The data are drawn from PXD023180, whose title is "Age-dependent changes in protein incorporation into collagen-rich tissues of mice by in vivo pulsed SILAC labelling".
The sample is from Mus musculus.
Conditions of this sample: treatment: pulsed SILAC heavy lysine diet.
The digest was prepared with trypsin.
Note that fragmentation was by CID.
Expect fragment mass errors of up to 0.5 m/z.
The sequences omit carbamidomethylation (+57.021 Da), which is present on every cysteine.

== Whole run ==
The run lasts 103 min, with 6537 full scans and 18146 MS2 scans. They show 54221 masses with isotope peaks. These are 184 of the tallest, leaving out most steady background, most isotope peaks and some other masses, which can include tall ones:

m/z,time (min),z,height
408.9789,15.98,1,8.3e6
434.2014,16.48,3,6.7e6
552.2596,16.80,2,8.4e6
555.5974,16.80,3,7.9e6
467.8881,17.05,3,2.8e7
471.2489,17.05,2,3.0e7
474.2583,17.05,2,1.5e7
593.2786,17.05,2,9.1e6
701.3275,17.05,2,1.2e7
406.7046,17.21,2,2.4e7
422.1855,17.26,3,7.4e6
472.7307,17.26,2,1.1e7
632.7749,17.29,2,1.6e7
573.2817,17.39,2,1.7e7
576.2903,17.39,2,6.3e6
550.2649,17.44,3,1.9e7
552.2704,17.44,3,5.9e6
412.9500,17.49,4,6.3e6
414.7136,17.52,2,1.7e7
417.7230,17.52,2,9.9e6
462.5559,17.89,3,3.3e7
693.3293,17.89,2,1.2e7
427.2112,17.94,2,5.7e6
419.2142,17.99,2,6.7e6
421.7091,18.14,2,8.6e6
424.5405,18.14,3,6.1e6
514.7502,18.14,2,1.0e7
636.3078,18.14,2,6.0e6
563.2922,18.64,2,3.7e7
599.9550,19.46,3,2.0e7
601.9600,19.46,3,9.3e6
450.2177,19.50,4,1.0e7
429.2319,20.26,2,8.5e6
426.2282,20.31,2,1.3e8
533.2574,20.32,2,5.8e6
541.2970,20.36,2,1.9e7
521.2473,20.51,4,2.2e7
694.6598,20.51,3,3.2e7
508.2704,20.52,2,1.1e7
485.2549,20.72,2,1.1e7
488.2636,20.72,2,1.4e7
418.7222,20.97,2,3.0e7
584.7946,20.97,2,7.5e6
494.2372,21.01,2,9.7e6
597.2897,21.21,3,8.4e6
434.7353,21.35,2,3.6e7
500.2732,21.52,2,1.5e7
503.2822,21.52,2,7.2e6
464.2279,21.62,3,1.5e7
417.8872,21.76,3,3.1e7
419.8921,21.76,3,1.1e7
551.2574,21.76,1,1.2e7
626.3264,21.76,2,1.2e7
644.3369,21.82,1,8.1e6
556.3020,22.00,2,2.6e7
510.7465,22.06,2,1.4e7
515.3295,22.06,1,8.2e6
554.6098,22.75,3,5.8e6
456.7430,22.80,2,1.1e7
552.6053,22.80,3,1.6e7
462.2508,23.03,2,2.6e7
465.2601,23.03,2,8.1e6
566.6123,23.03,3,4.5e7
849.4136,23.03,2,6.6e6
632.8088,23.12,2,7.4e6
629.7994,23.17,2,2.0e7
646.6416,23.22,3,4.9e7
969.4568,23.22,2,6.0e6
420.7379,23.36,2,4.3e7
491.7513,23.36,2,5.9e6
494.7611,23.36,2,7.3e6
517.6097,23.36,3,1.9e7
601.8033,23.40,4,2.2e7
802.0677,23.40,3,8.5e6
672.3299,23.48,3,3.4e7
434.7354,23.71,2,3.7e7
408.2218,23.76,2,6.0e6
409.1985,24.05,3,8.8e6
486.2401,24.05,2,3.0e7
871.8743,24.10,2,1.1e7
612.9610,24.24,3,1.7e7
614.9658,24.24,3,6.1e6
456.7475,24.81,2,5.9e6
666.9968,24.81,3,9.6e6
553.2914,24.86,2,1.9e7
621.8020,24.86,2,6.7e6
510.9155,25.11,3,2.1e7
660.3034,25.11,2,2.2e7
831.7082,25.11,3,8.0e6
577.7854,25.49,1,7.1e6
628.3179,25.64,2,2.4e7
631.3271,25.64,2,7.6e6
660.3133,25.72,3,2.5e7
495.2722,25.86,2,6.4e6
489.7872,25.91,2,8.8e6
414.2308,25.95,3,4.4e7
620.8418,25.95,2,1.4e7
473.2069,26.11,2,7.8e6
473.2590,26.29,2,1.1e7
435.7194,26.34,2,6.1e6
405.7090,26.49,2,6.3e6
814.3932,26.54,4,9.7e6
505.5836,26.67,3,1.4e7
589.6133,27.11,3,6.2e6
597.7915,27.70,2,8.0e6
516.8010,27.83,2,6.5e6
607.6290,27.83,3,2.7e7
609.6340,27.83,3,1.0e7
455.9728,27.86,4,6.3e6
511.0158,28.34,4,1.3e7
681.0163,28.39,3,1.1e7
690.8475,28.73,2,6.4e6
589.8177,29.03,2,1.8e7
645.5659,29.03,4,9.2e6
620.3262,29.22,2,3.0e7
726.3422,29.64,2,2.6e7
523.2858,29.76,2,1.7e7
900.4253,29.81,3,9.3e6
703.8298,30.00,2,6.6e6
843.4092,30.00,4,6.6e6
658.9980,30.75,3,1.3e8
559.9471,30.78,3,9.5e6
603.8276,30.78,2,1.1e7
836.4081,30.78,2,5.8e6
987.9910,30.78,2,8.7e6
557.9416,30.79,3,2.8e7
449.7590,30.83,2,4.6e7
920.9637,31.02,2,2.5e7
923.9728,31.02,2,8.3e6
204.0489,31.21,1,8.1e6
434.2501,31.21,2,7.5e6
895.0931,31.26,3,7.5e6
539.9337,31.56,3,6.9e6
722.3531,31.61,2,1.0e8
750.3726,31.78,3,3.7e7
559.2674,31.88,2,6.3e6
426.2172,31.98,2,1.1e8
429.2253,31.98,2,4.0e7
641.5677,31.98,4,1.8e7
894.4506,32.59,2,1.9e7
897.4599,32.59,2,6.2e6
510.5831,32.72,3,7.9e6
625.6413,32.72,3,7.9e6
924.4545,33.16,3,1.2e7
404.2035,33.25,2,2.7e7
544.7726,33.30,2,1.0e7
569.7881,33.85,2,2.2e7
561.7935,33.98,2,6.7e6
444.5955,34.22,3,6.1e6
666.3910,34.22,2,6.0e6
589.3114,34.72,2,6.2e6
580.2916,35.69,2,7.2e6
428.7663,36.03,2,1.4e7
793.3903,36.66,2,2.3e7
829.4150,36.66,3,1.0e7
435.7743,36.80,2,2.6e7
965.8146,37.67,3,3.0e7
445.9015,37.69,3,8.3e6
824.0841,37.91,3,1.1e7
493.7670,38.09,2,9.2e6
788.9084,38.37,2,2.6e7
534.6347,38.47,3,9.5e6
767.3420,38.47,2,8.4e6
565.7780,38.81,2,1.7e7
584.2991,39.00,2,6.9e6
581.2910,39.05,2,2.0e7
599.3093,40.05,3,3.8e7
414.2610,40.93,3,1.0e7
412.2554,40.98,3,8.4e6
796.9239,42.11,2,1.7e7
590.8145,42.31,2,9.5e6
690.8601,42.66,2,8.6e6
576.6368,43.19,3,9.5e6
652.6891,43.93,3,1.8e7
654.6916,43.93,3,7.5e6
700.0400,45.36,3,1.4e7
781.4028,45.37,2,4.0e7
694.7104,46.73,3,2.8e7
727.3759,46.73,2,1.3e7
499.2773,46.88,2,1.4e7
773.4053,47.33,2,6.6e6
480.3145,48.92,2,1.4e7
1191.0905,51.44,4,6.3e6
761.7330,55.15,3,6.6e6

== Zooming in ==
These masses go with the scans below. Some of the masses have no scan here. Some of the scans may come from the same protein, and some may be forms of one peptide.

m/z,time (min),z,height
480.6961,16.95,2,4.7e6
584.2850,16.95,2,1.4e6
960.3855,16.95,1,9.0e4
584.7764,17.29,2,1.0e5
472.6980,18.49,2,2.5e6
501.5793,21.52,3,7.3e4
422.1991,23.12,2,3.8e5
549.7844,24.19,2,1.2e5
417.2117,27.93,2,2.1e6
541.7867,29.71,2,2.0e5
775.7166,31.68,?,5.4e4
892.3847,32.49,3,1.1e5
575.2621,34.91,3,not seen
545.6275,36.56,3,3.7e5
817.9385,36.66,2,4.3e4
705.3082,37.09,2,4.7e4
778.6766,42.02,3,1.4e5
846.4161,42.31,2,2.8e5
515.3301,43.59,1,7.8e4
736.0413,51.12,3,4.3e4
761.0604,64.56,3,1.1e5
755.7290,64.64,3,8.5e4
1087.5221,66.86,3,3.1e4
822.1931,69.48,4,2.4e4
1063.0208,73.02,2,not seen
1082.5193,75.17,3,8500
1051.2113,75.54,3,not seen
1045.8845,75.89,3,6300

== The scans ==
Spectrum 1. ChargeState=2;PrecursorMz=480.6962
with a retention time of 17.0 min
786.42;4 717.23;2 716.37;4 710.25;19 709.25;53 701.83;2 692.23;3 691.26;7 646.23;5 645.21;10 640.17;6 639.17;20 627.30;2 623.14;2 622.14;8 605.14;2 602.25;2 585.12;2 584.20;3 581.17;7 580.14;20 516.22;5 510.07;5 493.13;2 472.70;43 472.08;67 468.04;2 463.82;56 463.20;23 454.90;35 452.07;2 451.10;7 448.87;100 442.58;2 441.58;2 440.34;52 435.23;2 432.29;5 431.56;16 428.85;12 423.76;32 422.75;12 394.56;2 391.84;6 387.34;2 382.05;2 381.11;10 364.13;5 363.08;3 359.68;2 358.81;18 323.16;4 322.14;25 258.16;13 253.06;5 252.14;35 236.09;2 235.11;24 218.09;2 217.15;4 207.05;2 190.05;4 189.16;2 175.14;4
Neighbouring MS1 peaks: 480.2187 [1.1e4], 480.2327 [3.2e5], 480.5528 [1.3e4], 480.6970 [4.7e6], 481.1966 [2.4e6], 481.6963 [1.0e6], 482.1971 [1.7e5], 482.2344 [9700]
Top hit: NHEEEM[Oxidation]R [0.99]
From: Keratin, type I cytoskeletal 10 (Krt10, P02535) (or a close relative)
Interpreted peaks: 175.14 y1, 235.11 b2-NH3, 252.14 b2, 322.14 y2, 363.08 b3-H2O, 364.13 b3-NH3, 381.11 b3, 382.05 b3 13C, 423.76 y6²⁺, 451.10 y3, 452.07 y3 13C, 472.08 prec-H2O²⁺, 493.13 b4-NH3, 510.07 b4, 580.14 y4, 581.17 y4 13C, 622.14 b5-NH3, 623.14 b5-NH3 13C, 639.17 b5, 640.17 b5 13C, 691.26 y5-H2O, 709.25 y5, 710.25 y5 13C

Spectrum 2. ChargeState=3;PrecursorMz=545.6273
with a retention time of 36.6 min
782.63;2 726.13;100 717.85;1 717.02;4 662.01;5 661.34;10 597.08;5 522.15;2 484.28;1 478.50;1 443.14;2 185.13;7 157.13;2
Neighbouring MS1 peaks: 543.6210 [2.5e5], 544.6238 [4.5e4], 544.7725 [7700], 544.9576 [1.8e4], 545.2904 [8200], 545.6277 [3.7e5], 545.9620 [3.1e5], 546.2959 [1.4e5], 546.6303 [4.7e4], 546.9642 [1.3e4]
Top hit: ALEESNYELEGK[Label:13C(6)]IK[Label:13C(6)] [0.90]
From: Keratin, type I cytoskeletal 10 (Krt10, P02535) (or a close relative)
Interpreted peaks: 157.13 a2, 185.13 b2, 443.14 b4, 522.15 y13³⁺, 597.08 y10²⁺, 661.34 y11²⁺, 717.02 y12-H2O²⁺, 726.13 y12²⁺

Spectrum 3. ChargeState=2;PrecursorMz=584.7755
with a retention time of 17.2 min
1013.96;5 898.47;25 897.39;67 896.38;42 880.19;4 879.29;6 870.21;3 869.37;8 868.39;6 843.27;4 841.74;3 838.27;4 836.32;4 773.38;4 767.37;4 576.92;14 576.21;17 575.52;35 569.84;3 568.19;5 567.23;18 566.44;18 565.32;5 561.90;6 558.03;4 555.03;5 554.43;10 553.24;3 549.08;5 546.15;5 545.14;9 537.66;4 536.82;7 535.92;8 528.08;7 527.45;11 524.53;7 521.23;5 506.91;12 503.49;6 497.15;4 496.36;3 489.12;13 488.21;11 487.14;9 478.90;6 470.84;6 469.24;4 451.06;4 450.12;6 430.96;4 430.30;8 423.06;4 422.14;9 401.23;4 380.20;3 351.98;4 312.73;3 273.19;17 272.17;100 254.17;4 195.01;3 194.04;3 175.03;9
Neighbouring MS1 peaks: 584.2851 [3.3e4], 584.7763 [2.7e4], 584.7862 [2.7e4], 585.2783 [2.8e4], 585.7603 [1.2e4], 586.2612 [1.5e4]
Top hit: HGNSSQ[Deamidated]REPR [0.85]
From: Keratin, type I cytoskeletal 10 (Krt10, P02535) (or a close relative)
Interpreted peaks: 175.03 y1, 195.01 b2, 254.17 y2-H2O, 272.17 y2, 401.23 y3, 488.21 y8²⁺, 575.52 prec-H2O²⁺, 773.38 y6, 869.37 a8, 879.29 b8-H2O, 880.19 b8-H2O 13C, 897.39 b8, 898.47 b8 13C

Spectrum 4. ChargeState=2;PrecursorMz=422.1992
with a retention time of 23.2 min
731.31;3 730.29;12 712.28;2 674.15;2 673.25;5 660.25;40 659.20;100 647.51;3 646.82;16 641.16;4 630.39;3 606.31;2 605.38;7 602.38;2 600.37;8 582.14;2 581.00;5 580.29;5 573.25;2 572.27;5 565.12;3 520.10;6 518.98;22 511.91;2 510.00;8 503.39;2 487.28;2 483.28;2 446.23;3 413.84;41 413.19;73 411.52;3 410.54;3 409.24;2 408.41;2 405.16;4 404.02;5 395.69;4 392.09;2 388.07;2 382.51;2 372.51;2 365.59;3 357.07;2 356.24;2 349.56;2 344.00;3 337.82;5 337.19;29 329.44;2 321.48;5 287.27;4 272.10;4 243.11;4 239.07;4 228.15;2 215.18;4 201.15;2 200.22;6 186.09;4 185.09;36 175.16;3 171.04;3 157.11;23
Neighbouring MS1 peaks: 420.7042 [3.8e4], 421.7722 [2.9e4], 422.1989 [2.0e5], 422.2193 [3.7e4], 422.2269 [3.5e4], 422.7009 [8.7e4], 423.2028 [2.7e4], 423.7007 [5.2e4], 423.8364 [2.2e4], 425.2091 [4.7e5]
Top hit: LASYM[Oxidation]DK [0.95]
From: Keratin, type I cytoskeletal 10 (Krt10, P02535) (or a close relative)
Interpreted peaks: 157.11 a2, 185.09 b2, 272.10 b3, 413.19 prec-H2O²⁺, 572.27 y4, 573.25 y4 13C, 641.16 y5-H2O, 659.20 y5, 660.25 y5 13C, 730.29 y6, 731.31 y6 13C

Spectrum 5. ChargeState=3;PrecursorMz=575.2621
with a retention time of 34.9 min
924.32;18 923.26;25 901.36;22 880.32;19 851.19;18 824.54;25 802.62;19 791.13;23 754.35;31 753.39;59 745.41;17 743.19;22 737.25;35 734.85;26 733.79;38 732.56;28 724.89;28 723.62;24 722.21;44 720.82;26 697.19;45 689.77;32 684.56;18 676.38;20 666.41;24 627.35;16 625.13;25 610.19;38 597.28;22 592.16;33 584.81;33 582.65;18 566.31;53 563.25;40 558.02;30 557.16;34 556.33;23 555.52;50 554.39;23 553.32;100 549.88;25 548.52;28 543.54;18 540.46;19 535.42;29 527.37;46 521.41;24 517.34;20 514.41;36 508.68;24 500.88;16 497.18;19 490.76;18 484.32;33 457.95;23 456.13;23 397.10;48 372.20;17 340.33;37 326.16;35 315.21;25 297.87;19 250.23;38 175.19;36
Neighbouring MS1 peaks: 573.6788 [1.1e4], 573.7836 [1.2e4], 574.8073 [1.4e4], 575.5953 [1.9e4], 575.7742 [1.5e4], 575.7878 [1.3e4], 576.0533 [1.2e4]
Top hit: GSLGGGYSSGGFSGGSFSR [0.99]
From: Keratin, type I cytoskeletal 10 (Krt10, P02535) (or a close relative)
Interpreted peaks: 175.19 y1, 315.21 b4, 372.20 b5, 514.41 b12²⁺, 553.32 y5, 554.39 y5 13C, 592.16 b7, 610.19 y6, 697.19 y7, 733.79 y16²⁺, 880.32 b11, 901.36 y9

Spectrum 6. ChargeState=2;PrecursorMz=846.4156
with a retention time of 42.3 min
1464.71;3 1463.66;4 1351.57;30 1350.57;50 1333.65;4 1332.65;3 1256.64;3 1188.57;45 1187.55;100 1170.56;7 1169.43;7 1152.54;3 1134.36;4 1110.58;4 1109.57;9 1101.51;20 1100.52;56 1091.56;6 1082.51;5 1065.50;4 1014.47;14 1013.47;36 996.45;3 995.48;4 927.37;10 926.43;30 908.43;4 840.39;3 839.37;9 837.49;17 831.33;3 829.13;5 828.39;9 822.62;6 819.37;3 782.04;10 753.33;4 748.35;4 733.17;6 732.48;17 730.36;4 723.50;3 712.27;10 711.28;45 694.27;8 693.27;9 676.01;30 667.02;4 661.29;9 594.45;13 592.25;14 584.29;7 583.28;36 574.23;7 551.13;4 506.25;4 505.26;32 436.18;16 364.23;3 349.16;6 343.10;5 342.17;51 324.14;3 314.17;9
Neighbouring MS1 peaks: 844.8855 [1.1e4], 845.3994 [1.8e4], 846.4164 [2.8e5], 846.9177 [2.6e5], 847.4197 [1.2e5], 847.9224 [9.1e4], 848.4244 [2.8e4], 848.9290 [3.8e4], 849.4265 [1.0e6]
Top hit: [Acetyl]-SVLYSSSSKQFSSSR [0.99]
From: Keratin, type I cytoskeletal 10 (Krt10, P02535) (or a close relative)
Interpreted peaks: 314.17 a3, 324.14 b3-H2O, 342.17 b3, 349.16 y3, 436.18 y4, 505.26 b4, 506.25 b4 13C, 574.23 b5-H2O, 583.28 y5, 584.29 y5 13C, 592.25 b5, 594.45 y11²⁺, 661.29 b6-H2O, 676.01 y12²⁺, 693.27 y6-H2O, 711.28 y6, 712.27 y6 13C, 732.48 y13²⁺, 748.35 b7-H2O, 782.04 y14²⁺, 837.49 prec-H2O²⁺, 839.37 y7, 840.39 y7 13C, 908.43 y8-H2O, 926.43 y8, 927.37 y8 13C, 995.48 y9-H2O, 1013.47 y9, 1014.47 y9 13C, 1082.51 y10-H2O, 1091.56 b10-H2O, 1100.52 y10, 1101.51 y10 13C, 1109.57 b10, 1110.58 b10 13C, 1169.43 y11-H2O, 1170.56 y11-NH3, 1187.55 y11, 1188.57 y11 13C, 1256.64 b11, 1332.65 y12-H2O, 1333.65 y12-NH3, 1350.57 y12, 1351.57 y12 13C, 1463.66 y13, 1464.71 y13 13C

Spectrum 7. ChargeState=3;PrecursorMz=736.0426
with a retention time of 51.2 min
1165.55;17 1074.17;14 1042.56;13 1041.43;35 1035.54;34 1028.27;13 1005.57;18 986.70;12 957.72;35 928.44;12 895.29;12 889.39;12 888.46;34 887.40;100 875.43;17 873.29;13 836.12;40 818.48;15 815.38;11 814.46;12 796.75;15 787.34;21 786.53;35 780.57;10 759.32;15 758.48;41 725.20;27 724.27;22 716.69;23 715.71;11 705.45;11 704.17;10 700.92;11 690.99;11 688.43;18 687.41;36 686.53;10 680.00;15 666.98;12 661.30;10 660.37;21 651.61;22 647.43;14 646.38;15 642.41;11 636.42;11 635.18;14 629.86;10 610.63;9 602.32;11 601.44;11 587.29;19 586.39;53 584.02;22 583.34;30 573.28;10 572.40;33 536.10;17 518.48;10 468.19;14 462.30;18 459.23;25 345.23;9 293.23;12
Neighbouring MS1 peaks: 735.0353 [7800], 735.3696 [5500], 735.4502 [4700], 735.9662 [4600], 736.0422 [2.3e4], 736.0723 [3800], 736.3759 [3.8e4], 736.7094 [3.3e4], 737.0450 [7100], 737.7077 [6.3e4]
Top hit: YENEVTLRQSVEADINGLR [0.99]
From: Keratin, type I cytoskeletal 10 (Krt10, P02535) (or a close relative)
Interpreted peaks: 293.23 b2, 345.23 y3, 459.23 y4, 572.40 y5, 573.28 y5 13C, 601.44 y11²⁺, 660.37 b11²⁺, 687.41 y6, 688.43 y6 13C, 725.20 b12²⁺, 758.48 y7, 759.32 y7 13C, 786.53 y14²⁺, 836.12 y15²⁺, 887.40 y8, 888.46 y8 13C, 957.72 y17²⁺, 986.70 y9, 1005.57 b8

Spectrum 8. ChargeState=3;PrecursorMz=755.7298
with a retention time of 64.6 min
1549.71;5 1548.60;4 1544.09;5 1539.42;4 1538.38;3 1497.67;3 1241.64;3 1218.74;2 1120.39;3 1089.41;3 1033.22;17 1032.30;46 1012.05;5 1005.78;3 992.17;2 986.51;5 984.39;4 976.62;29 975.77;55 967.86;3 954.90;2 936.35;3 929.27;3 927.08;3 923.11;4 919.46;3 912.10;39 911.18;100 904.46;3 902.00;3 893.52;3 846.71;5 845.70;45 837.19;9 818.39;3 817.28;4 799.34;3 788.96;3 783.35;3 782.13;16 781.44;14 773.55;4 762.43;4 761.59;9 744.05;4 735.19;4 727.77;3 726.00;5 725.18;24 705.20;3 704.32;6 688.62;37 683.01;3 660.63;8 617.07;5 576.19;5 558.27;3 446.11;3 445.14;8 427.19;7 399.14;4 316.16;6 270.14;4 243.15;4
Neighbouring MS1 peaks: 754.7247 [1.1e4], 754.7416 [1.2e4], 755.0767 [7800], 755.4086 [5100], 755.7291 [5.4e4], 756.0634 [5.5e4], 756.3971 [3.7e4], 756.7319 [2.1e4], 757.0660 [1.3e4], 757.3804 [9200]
Top hit: SDLEMQIESLNEELAYLK[Label:13C(6)]K[Label:13C(6)] [0.99]
From: Keratin, type I cytoskeletal 10 (Krt10, P02535) (or a close relative)
Interpreted peaks: 270.14 y2-NH3, 316.16 b3, 427.19 b4-H2O, 445.14 b4, 446.11 b4 13C, 576.19 b5, 617.07 y10²⁺, 660.63 y11²⁺, 688.62 y17³⁺, 704.32 b6, 705.20 b6 13C, 725.18 y12²⁺, 781.44 y13²⁺, 799.34 b7-H2O, 817.28 b7, 837.19 y14-NH3²⁺, 845.70 y14²⁺, 902.00 y15-H2O²⁺, 911.18 y15²⁺, 975.77 y16²⁺, 1032.30 y17²⁺

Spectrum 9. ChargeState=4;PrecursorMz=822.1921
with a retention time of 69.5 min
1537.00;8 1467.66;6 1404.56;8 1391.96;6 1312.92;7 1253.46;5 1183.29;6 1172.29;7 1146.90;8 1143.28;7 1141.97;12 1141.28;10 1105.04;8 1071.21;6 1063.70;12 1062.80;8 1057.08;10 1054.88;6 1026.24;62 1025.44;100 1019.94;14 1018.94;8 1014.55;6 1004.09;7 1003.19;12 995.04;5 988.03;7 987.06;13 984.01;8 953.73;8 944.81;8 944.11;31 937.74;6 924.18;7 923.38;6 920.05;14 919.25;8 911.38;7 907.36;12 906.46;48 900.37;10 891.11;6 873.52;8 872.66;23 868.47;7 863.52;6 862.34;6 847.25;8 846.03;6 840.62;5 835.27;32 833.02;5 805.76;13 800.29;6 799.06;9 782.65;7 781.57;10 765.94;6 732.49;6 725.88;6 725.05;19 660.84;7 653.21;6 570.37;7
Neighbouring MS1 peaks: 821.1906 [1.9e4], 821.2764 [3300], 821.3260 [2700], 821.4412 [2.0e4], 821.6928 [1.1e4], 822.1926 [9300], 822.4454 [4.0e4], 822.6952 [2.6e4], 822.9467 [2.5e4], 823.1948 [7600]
Top hit: VLDELTLSK[Label:13C(6)]SDLEM[Oxidation]QIESLNEELAYLK[Label:13C(6)]K[Label:13C(6)] [0.99]
From: Keratin, type I cytoskeletal 10 (Krt10, P02535) (or a close relative)
Interpreted peaks: 570.37 b5, 725.05 y12²⁺, 781.57 y13²⁺, 799.06 b14²⁺, 805.76 y20³⁺, 835.27 y21³⁺, 872.66 y22³⁺, 900.37 y23-H2O³⁺, 906.46 y23³⁺, 944.11 y24³⁺, 987.06 y25³⁺, 1018.94 b18-H2O²⁺ or b18-NH3²⁺, 1025.44 y26³⁺, 1057.08 y27-H2O³⁺, 1141.28 y19²⁺ or b20²⁺

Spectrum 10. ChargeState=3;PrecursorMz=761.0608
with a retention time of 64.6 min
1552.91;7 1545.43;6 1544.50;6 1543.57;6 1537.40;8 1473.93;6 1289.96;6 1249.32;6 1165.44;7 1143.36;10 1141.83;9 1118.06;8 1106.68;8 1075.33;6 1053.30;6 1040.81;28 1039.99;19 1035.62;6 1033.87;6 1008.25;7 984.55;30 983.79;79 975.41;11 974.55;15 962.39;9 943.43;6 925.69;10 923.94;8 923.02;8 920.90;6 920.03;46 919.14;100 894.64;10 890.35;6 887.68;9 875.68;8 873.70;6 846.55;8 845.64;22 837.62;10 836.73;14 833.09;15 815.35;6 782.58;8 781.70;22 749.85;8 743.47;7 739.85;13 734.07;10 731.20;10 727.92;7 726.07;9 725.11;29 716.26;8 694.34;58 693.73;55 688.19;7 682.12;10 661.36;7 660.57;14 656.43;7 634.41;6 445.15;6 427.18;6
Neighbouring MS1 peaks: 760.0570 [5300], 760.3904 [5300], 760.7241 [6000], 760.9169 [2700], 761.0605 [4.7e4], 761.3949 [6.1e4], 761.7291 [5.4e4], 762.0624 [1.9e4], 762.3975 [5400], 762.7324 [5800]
Compared with scan 8, the neutral mass is about 15.99 Da heavier. The peaks in common include scan 8's b4, y11²⁺, y12²⁺, y13²⁺ and y14²⁺. Moved by the same mass, divided by the ion's charge: scan 8's y15²⁺ to 919.14, y16²⁺ to 983.79, y17²⁺ to 1039.99, y17³⁺ to 693.73.
Top hit: SDLEM[Oxidation]QIESLNEELAYLK[Label:13C(6)]K[Label:13C(6)] [0.90]
From: Keratin, type I cytoskeletal 10 (Krt10, P02535) (or a close relative)
Interpreted peaks: 427.18 b4-H2O, 445.15 b4, 634.41 y5, 660.57 y11²⁺, 693.73 y17³⁺, 694.34 b12-H2O²⁺, 725.11 y12²⁺, 781.70 y13²⁺, 836.73 y14-H2O²⁺, 845.64 y14²⁺, 919.14 y15²⁺, 962.39 b8, 974.55 y16-H2O²⁺, 983.79 y16²⁺, 1039.99 y17²⁺

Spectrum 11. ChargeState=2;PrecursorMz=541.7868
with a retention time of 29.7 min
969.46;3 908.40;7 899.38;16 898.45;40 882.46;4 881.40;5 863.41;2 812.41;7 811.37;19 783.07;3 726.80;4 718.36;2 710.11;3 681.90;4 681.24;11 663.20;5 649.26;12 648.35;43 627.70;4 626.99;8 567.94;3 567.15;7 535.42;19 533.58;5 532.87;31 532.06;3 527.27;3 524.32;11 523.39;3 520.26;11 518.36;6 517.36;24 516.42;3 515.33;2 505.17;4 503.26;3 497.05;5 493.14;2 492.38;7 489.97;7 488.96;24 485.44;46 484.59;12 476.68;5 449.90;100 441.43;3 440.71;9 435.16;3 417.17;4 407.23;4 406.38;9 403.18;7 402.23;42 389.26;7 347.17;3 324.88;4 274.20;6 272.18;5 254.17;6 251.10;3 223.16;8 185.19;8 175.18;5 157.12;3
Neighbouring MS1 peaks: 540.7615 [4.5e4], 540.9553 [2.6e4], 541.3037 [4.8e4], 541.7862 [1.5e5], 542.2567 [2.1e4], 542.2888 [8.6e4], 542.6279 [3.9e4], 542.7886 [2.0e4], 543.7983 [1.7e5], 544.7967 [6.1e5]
Against scan 4, this peptide measures about 239.18 Da heavier. Recurring here: scan 4's b2 and b3. Shifted by that mass: that scan's y4 to 811.37 (y6 here), y5 to 898.45 (y7 here), y6 to 969.46 (y8 here).
Top hit: LASYMDKVR [0.99]
From: Keratin, type I cytoskeletal 10 (Krt10, P02535) (or a close relative)
Interpreted peaks: 175.18 y1, 185.19 b2, 254.17 b3-H2O, 272.18 b3, 274.20 y2, 402.23 y3, 403.18 y3 13C, 406.38 y6²⁺, 417.17 b4-H2O, 435.16 b4, 440.71 y7-H2O²⁺, 449.90 y7²⁺, 485.44 y8²⁺, 517.36 y4, 518.36 y4 13C, 532.87 prec-H2O²⁺, 648.35 y5, 649.26 y5 13C, 663.20 b6-H2O, 681.24 b6, 811.37 y6, 812.41 y6 13C, 881.40 y7-NH3, 898.45 y7, 899.38 y7 13C, 908.40 b8, 969.46 y8

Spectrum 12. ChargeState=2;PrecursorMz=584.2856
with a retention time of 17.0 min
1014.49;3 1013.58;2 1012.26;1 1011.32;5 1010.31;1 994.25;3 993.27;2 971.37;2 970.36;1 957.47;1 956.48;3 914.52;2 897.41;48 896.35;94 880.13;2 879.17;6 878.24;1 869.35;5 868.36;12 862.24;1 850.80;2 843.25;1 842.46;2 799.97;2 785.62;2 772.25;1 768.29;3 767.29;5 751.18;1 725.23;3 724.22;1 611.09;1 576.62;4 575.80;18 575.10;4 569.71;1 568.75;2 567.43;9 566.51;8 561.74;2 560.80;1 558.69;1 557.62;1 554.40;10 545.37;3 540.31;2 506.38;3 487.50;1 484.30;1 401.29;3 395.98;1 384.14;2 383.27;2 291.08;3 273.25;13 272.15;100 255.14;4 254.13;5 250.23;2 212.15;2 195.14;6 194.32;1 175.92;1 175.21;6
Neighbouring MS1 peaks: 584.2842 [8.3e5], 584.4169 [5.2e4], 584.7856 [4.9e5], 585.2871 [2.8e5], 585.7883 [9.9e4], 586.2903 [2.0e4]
Against scan 3, the neutral mass is about 0.98 Da lighter. Recurring here: scan 3's b2, y1, y2 and y3.
Top hit: HGNSSQREPR [0.99]
From: Keratin, type I cytoskeletal 10 (Krt10, P02535) (or a close relative)
Interpreted peaks: 175.21 y1, 195.14 b2, 254.13 y2-H2O, 272.15 y2, 291.08 b3-H2O, 401.29 y3, 540.31 y4-NH3, 767.29 b7, 768.29 b7 13C, 842.46 y7-NH3, 868.36 a8, 896.35 b8, 897.41 b8 13C, 956.48 y8-NH3, 957.47 y8-NH3 13C, 1013.58 y9-NH3

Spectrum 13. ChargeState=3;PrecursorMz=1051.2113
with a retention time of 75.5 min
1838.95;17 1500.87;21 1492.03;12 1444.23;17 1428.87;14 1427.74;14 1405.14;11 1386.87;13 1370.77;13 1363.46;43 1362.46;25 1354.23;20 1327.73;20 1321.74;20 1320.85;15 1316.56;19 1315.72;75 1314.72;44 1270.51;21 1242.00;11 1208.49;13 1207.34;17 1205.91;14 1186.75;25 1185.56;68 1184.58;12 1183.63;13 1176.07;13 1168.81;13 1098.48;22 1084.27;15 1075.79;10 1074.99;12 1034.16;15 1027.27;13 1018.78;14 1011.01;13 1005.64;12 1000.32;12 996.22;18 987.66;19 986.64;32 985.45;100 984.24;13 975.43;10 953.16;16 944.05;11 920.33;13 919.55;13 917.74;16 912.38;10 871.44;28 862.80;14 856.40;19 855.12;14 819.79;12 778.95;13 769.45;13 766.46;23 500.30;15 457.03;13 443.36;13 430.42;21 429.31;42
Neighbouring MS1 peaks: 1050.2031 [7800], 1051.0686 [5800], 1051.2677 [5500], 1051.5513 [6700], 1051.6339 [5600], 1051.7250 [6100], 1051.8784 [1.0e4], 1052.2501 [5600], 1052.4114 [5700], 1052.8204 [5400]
Top hit: VLDELTLSK[Label:13C(6)]SDLEM[Oxidation]QIESLNEELAYLK[Label:13C(6)] [0.90]
From: Keratin, type I cytoskeletal 10 (Krt10, P02535) (or a close relative)
Interpreted peaks: 429.31 y3, 457.03 b4, 500.30 y4, 766.46 b7-H2O, 862.80 b15²⁺, 871.44 y7 or b8, 919.55 b16²⁺, 984.24 b17²⁺, 985.45 y8, 986.64 y8 13C, 1005.64 b9, 1074.99 b19-H2O²⁺, 1084.27 b19²⁺, 1098.48 y9, 1185.56 y10, 1186.75 y10 13C, 1205.91 b21²⁺, 1270.51 b22²⁺, 1314.72 y11, 1320.85 b12, 1362.46 b24²⁺, 1427.74 y12, 1428.87 y12 13C

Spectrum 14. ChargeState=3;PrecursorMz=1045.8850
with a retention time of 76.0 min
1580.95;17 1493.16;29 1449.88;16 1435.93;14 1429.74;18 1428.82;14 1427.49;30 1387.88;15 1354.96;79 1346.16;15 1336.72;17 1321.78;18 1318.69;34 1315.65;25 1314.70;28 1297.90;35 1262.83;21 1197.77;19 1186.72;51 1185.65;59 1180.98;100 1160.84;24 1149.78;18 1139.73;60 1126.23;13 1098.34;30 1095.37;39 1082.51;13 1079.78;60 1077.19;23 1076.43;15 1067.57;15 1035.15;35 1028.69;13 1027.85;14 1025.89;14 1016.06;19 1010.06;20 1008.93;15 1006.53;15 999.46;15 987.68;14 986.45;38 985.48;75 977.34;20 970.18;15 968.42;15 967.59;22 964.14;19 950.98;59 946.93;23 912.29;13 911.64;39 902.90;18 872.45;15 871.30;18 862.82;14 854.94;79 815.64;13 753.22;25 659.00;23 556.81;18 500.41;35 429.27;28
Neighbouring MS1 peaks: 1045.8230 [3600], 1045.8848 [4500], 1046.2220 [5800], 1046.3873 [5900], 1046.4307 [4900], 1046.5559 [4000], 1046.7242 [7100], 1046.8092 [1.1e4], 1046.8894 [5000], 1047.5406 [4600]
Against scan 13, this peptide measures about 15.98 Da lighter. Shared peaks include that scan's y3, y4, y8, y10 and y11. Shifted by that mass, divided by the ion's charge: scan 13's b15²⁺ to 854.94, b16²⁺ to 911.64, b19²⁺ to 1076.43, b21²⁺ to 1197.77.
Top hit: VLDELTLSK[Label:13C(6)]SDLEMQIESLNEELAYLK[Label:13C(6)] [0.90]
From: Keratin, type I cytoskeletal 10 (Krt10, P02535) (or a close relative)
Interpreted peaks: 429.27 y3, 500.41 y4, 854.94 b15²⁺, 911.64 b16²⁺, 985.48 y8, 986.45 y8 13C, 1076.43 b19²⁺, 1185.65 y10, 1186.72 y10 13C, 1197.77 b21²⁺, 1314.70 y11, 1315.65 y11 13C, 1318.69 b23²⁺, 1435.93 b25²⁺, 1449.88 b13, 1580.95 b14

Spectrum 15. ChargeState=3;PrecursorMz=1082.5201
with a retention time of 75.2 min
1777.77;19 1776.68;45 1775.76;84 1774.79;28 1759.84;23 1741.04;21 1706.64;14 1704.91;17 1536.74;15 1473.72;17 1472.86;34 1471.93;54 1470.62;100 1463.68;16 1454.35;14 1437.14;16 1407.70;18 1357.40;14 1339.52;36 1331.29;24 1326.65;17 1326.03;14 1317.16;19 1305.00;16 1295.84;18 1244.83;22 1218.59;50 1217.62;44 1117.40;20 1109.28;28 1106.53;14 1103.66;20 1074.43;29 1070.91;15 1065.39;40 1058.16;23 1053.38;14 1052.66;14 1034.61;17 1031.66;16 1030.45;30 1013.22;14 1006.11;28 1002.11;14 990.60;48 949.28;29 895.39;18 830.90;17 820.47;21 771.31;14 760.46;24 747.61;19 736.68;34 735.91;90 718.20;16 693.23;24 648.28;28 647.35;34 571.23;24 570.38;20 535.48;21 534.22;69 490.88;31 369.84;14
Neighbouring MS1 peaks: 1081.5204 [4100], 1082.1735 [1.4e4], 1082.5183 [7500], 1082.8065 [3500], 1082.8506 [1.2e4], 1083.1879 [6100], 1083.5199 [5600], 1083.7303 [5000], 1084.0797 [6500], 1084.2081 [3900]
Top hit: DLQNVSTGDVNVEM[Oxidation]NAAPGVDLTQ[Deamidated]LLNNMR [0.30] or DLQ[Deamidated]NVSTGDVNVEM[Oxidation]NAAPGVDLTQLLNNMR [0.20] or DLQN[Deamidated]VSTGDVNVEM[Oxidation]NAAPGVDLTQLLNNMR [0.15] or DLQNVSTGDVN[Deamidated]VEM[Oxidation]NAAPGVDLTQLLNNMR [0.10]
Too few site-determining ions to place the modification firmly.
From: Keratin, type I cytoskeletal 10 (Krt10, P02535) (or a close relative), if the peptide is right
Interpreted peaks for the first candidate: 534.22 y4, 570.38 b5, 647.35 y5, 760.46 y6, 990.60 y8, 1103.66 y9, 1109.28 y20²⁺, 1218.59 y10, 1244.83 y23²⁺, 1470.62 b28²⁺, 1471.93 y13, 1472.86 y13 13C, 1774.79 b17

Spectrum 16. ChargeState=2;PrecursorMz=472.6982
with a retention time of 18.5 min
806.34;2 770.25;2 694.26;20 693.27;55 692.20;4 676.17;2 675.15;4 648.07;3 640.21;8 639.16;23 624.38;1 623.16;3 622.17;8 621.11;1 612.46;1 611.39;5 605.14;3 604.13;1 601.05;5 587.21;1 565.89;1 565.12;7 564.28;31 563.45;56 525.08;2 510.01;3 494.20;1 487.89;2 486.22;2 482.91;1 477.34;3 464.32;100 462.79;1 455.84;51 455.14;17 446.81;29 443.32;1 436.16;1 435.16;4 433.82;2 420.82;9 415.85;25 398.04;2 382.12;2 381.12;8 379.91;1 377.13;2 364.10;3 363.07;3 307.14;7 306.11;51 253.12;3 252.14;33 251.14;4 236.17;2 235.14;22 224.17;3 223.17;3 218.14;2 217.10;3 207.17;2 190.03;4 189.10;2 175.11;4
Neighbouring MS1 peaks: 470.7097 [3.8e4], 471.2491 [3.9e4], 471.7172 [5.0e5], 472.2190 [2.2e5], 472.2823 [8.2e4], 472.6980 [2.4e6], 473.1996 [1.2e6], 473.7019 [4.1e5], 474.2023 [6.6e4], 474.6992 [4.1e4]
Against scan 1, the neutral mass is about 16.00 Da lighter. Recurring here: that scan's b2, b3, b5 and y1. Shifted by that mass, divided by the ion's charge: that scan's y2 to 306.11, y3 to 435.16, y5 to 693.27, y6²⁺ to 415.85.
Top hit: NHEEEMR [0.99]
From: Keratin, type I cytoskeletal 10 (Krt10, P02535) (or a close relative)
Interpreted peaks: 175.11 y1, 224.17 a2, 235.14 b2-NH3, 252.14 b2, 306.11 y2, 363.07 b3-H2O, 364.10 b3-NH3, 381.12 b3, 382.12 b3 13C, 415.85 y6²⁺, 435.16 y3, 436.16 y3 13C, 622.17 b5-NH3, 623.16 b5-NH3 13C, 639.16 b5, 640.21 b5 13C, 693.27 y5, 694.26 y5 13C

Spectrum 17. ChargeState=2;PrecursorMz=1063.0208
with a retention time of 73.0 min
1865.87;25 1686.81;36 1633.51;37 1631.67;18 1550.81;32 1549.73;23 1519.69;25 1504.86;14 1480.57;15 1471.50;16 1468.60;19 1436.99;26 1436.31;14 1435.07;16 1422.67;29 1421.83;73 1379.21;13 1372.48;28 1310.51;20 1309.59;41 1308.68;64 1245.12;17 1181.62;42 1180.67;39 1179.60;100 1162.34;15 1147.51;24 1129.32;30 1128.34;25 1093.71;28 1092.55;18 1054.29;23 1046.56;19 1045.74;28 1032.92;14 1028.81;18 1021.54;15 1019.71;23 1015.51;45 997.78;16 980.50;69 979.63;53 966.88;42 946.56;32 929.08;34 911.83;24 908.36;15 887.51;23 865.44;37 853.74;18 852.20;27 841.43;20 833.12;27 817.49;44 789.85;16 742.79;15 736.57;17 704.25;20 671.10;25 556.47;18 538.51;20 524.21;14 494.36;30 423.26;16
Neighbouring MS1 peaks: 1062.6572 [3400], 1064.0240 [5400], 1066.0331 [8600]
Top hit: SDLEMQIESLNEELAYLK [0.99]
From: Keratin, type I cytoskeletal 10 (Krt10, P02535) (or a close relative)
Interpreted peaks: 423.26 y3, 494.36 y4, 704.25 b6, 736.57 y6, 817.49 b7, 865.44 y7, 946.56 b8, 979.63 y8, 1015.51 b9-H2O, 1019.71 y17²⁺, 1054.29 prec-H2O²⁺, 1092.55 y9, 1179.60 y10, 1180.67 y10 13C, 1308.68 y11, 1309.59 y11 13C, 1421.83 y12, 1422.67 y12 13C, 1549.73 y13, 1631.67 b14, 1865.87 b16

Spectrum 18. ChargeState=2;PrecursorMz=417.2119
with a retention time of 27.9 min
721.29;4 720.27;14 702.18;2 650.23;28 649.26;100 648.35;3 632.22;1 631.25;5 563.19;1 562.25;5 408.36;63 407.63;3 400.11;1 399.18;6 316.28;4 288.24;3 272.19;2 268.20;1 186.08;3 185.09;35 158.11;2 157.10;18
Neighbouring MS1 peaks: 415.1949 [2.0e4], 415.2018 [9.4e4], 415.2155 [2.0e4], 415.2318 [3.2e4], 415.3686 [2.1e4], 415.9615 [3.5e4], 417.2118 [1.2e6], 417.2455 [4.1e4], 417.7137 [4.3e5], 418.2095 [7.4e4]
Relative to scan 4, this peptide measures about 9.97 Da lighter. Shared peaks include that scan's b2 and b3. Shifted by that mass: scan 4's y4 to 562.25, y5 to 649.26, y6 to 720.27.
Top hit: LASYMDK[Label:13C(6)] [0.99]
From: Keratin, type I cytoskeletal 10 (Krt10, P02535) (or a close relative)
Interpreted peaks: 157.10 a2, 185.09 b2, 268.20 y2, 272.19 b3, 316.28 y5-H2O²⁺, 399.18 y3, 400.11 y3 13C, 408.36 prec-H2O²⁺, 562.25 y4, 563.19 y4 13C, 631.25 y5-H2O, 649.26 y5, 650.23 y5 13C, 720.27 y6, 721.29 y6 13C

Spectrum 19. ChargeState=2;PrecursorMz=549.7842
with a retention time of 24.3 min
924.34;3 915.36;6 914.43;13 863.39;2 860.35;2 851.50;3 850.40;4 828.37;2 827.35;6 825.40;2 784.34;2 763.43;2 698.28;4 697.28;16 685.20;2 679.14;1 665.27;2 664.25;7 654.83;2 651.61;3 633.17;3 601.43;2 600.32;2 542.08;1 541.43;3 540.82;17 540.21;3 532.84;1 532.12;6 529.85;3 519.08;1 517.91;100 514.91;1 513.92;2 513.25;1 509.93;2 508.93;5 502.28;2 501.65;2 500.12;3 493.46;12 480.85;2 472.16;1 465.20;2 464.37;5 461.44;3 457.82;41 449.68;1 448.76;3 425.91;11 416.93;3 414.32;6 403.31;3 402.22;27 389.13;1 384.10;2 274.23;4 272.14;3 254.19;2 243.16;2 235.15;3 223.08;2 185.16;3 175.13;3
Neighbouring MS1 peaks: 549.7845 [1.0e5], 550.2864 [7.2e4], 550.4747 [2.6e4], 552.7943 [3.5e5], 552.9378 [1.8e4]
Relative to scan 11, this peptide measures about 15.99 Da heavier. Recurring here: scan 11's b2, b3, y1, y2 and y3. Moved by the same mass, divided by the ion's charge: scan 11's b6 to 697.28, b8 to 924.34, y5 to 664.25, y6 to 827.35, y6²⁺ to 414.32.
Top hit: LASYM[Oxidation]DKVR [0.99]
From: Keratin, type I cytoskeletal 10 (Krt10, P02535) (or a close relative)
Interpreted peaks: 175.13 y1, 185.16 b2, 254.19 b3-H2O, 272.14 b3, 274.23 y2, 402.22 y3, 403.31 y3 13C, 414.32 y6²⁺, 457.82 y7²⁺, 493.46 y8²⁺, 540.82 prec-H2O²⁺, 664.25 y5, 665.27 y5 13C, 697.28 b6, 698.28 b6 13C, 825.40 b7, 827.35 y6, 828.37 y6 13C, 914.43 y7, 915.36 y7 13C, 924.34 b8

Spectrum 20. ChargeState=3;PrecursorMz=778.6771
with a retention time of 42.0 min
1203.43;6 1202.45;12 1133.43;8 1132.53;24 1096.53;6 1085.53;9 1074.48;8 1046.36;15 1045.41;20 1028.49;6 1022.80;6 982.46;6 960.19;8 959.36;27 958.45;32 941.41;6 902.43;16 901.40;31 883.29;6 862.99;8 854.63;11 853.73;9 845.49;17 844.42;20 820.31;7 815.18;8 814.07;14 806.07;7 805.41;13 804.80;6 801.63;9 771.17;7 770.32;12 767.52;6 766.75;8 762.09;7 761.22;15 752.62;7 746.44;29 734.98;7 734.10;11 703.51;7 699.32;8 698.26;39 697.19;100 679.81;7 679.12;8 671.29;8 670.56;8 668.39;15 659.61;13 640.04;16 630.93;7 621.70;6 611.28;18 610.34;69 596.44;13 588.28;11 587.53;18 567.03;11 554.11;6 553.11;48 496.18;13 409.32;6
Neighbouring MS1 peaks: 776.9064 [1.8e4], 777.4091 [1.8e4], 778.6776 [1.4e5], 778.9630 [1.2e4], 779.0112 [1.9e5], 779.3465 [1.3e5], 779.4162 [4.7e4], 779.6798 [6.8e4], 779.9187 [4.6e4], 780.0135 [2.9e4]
Relative to scan 5, this peptide measures about 610.24 Da heavier. The peaks in common include scan 5's y5, y6, y7, y9 and y16²⁺. Shifted by that mass: that scan's b5 to 982.46 (b10 here), b7 to 1202.45 (b12 here).
Top hit: VSSTRGS[Phospho]LGGGYSSGGFSGGSFSR [0.65] or VSS[Phospho]TRGSLGGGYSSGGFSGGSFSR [0.10]
Too few site-determining ions to place the modification firmly.
From: Keratin, type I cytoskeletal 10 (Krt10, P02535) (or a close relative), if the peptide is right
Interpreted peaks for the first candidate: 409.32 y3, 496.18 y4, 553.11 y5, 554.11 y5 13C, 567.03 y12²⁺, 588.28 b6, 596.44 b13-H3PO4²⁺, 610.34 y6, 611.28 y6 13C, 668.39 b15-H3PO4²⁺ or y14-NH3²⁺, 679.81 b14-H2O²⁺, 697.19 y7, 698.26 y7 13C, 734.10 y16²⁺, 770.32 b8-H3PO4 or b17-H3PO4²⁺, 814.07 b18-H3PO4²⁺, 844.42 y8, 862.99 b18²⁺, 901.40 y9, 958.45 y10, 982.46 b10, 1045.41 y11, 1046.36 y11 13C, 1074.48 y22²⁺, 1132.53 y12, 1133.43 y12 13C, 1202.45 b12, 1203.43 b12 13C

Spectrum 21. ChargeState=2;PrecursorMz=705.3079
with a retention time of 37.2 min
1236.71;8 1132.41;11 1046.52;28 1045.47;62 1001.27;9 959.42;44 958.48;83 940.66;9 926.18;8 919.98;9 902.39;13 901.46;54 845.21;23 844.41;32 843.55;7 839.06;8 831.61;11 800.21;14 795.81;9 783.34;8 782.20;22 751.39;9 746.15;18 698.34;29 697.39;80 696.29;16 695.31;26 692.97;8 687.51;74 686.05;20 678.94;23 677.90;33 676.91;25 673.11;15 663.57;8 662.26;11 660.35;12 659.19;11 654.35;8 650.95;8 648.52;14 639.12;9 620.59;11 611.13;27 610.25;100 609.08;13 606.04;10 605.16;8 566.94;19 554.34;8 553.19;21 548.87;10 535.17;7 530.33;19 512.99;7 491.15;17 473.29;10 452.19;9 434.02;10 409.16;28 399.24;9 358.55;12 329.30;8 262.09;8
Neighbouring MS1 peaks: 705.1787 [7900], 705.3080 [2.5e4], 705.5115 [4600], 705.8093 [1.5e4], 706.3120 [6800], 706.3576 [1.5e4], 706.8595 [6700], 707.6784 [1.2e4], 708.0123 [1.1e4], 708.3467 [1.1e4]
Against scan 5, the neutral mass is about 314.16 Da lighter. Recurring here: that scan's y5, y6, y7 and y9.
Top hit: GGYSSGGFSGGSFSR [0.99]
From: Keratin, type I cytoskeletal 10 (Krt10, P02535) (or a close relative)
Interpreted peaks: 262.09 y2, 409.16 y3, 452.19 b5, 491.15 b6-H2O, 535.17 y5-H2O, 553.19 y5, 554.34 y5 13C, 566.94 y12²⁺, 610.25 y6, 611.13 y6 13C, 648.52 y13²⁺, 676.91 y14²⁺, 695.31 b8-H2O, 697.39 y7, 698.34 y7 13C, 800.21 b9, 844.41 y8, 901.46 y9, 902.39 y9 13C, 958.48 y10, 959.42 y10 13C, 1001.27 b12, 1045.47 y11, 1046.52 y11 13C, 1132.41 y12

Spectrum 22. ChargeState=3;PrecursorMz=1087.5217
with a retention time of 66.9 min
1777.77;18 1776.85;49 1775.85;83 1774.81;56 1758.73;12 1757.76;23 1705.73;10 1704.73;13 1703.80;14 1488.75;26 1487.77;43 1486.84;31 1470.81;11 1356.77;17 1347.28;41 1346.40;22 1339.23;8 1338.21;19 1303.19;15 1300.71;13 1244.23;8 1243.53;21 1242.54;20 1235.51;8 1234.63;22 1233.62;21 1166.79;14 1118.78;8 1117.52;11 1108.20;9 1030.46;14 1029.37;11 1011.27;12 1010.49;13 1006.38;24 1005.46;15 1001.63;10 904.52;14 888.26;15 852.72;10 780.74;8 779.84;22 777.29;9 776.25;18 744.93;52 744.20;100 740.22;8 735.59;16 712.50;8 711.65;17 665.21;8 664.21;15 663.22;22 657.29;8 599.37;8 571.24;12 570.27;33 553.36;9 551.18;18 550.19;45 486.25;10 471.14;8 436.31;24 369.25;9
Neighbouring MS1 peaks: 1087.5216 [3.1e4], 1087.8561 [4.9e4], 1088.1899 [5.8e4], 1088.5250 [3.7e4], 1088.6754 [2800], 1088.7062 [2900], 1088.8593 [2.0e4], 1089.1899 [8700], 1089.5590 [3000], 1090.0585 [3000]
Top hit: DLQNVSTGDVNVEM[Oxidation]NAAPGVDLTQLLNNM[Oxidation]R [0.99]
From: Keratin, type I cytoskeletal 10 (Krt10, P02535) (or a close relative)
Interpreted peaks: 436.31 y3, 471.14 b4, 550.19 y4, 551.18 y4 13C, 570.27 b5, 571.24 b5 13C, 657.29 b6, 663.22 y5, 740.22 b7-H2O, 744.20 y13²⁺, 776.25 y6, 777.29 y6 13C, 852.72 b16²⁺, 888.26 b17²⁺, 904.52 y7, 1005.46 y8, 1029.37 b10, 1118.78 y9, 1233.62 y10, 1242.54 b12, 1346.40 y25²⁺, 1347.28 b26-H2O²⁺, 1486.84 y13, 1703.80 b16, 1704.73 b16 13C, 1757.76 b17-NH3, 1758.73 b17-NH3 13C, 1774.81 b17

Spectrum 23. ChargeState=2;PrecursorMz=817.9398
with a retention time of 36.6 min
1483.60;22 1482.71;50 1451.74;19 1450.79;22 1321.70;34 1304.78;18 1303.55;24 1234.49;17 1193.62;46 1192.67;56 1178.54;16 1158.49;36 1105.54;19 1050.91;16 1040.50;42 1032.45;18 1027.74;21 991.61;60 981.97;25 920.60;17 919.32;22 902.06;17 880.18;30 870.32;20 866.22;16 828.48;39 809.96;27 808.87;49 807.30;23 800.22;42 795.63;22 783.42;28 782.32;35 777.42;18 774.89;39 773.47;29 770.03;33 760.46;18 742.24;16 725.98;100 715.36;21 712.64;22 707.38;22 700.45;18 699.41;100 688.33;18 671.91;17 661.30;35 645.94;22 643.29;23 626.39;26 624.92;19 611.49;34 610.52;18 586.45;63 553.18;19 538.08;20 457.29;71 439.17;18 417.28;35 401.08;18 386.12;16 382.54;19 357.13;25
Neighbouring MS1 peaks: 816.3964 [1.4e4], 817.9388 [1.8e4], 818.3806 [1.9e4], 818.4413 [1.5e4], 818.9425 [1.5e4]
Top hit: ALEESNYELEGK[Label:13C(6)]IK[Label:13C(6)] [0.99]
From: Keratin, type I cytoskeletal 10 (Krt10, P02535) (or a close relative)
Interpreted peaks: 457.29 y4, 586.45 y5, 626.39 b6-H2O, 661.30 y11²⁺, 699.41 y6, 700.45 y6 13C, 725.98 y12²⁺, 782.32 y13²⁺, 807.30 b7, 808.87 prec-H2O²⁺, 828.48 y7, 919.32 b8-NH3, 991.61 y8, 1032.45 b9-NH3, 1105.54 y9, 1178.54 b10, 1192.67 y10, 1193.62 y10 13C, 1321.70 y11, 1450.79 y12, 1451.74 y12 13C, 1482.71 b13, 1483.60 b13 13C

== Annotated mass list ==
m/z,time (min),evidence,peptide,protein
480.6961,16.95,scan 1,NHEEEM[Oxidation]R,Krt10 (or a close relative)
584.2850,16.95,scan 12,HGNSSQREPR,Krt10 (or a close relative)
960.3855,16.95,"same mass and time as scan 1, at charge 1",NHEEEM[Oxidation]R,Krt10 (or a close relative)
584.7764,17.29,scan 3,HGNSSQ[Deamidated]REPR,Krt10 (or a close relative)
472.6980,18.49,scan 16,NHEEEMR,Krt10 (or a close relative)
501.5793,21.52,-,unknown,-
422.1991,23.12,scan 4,LASYM[Oxidation]DK,Krt10 (or a close relative)
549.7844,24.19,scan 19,LASYM[Oxidation]DKVR,Krt10 (or a close relative)
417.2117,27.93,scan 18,LASYMDK[Label:13C(6)],Krt10 (or a close relative)
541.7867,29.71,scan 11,LASYMDKVR,Krt10 (or a close relative)
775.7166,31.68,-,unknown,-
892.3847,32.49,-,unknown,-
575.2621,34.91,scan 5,GSLGGGYSSGGFSGGSFSR,Krt10 (or a close relative)
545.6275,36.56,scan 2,ALEESNYELEGK[Label:13C(6)]IK[Label:13C(6)],Krt10 (or a close relative)
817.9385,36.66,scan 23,ALEESNYELEGK[Label:13C(6)]IK[Label:13C(6)],Krt10 (or a close relative)
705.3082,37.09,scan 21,GGYSSGGFSGGSFSR,Krt10 (or a close relative)
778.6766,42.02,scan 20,VSSTRGS[Phospho]LGGGYSSGGFSGGSFSR (uncertain),"Krt10 (or a close relative), if the peptide is right"
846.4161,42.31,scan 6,[Acetyl]-SVLYSSSSKQFSSSR,Krt10 (or a close relative)
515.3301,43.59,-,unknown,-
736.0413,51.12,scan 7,YENEVTLRQSVEADINGLR,Krt10 (or a close relative)
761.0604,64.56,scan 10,SDLEM[Oxidation]QIESLNEELAYLK[Label:13C(6)]K[Label:13C(6)],Krt10 (or a close relative)
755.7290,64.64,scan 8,SDLEMQIESLNEELAYLK[Label:13C(6)]K[Label:13C(6)],Krt10 (or a close relative)
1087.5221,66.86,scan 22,DLQNVSTGDVNVEM[Oxidation]NAAPGVDLTQLLNNM[Oxidation]R,Krt10 (or a close relative)
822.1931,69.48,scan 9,VLDELTLSK[Label:13C(6)]SDLEM[Oxidation]QIESLNEELAYLK[Label:13C(6)]K[Label:13C(6)],Krt10 (or a close relative)
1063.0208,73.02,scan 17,SDLEMQIESLNEELAYLK,Krt10 (or a close relative)
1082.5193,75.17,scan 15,DLQNVSTGDVNVEM[Oxidation]NAAPGVDLTQ[Deamidated]LLNNMR (only a guess),"Krt10 (or a close relative), if the peptide is right"
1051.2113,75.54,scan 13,VLDELTLSK[Label:13C(6)]SDLEM[Oxidation]QIESLNEELAYLK[Label:13C(6)],Krt10 (or a close relative)
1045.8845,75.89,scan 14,VLDELTLSK[Label:13C(6)]SDLEMQIESLNEELAYLK[Label:13C(6)],Krt10 (or a close relative)

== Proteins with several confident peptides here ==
- Scans 1, 2, 3, 4, 5, 6, 7, 8, 9, 10, 11, 12, 13, 14, 16, 17, 18, 19, 21, 22 and 23: 14 peptides of Keratin, type I cytoskeletal 10 (Krt10, P02535). These scans cover residues 2-16, 33-51, 155-177, 183-192, 236-254 and 256-320 of its 570 residues. Scans 15 and 20 may belong here too.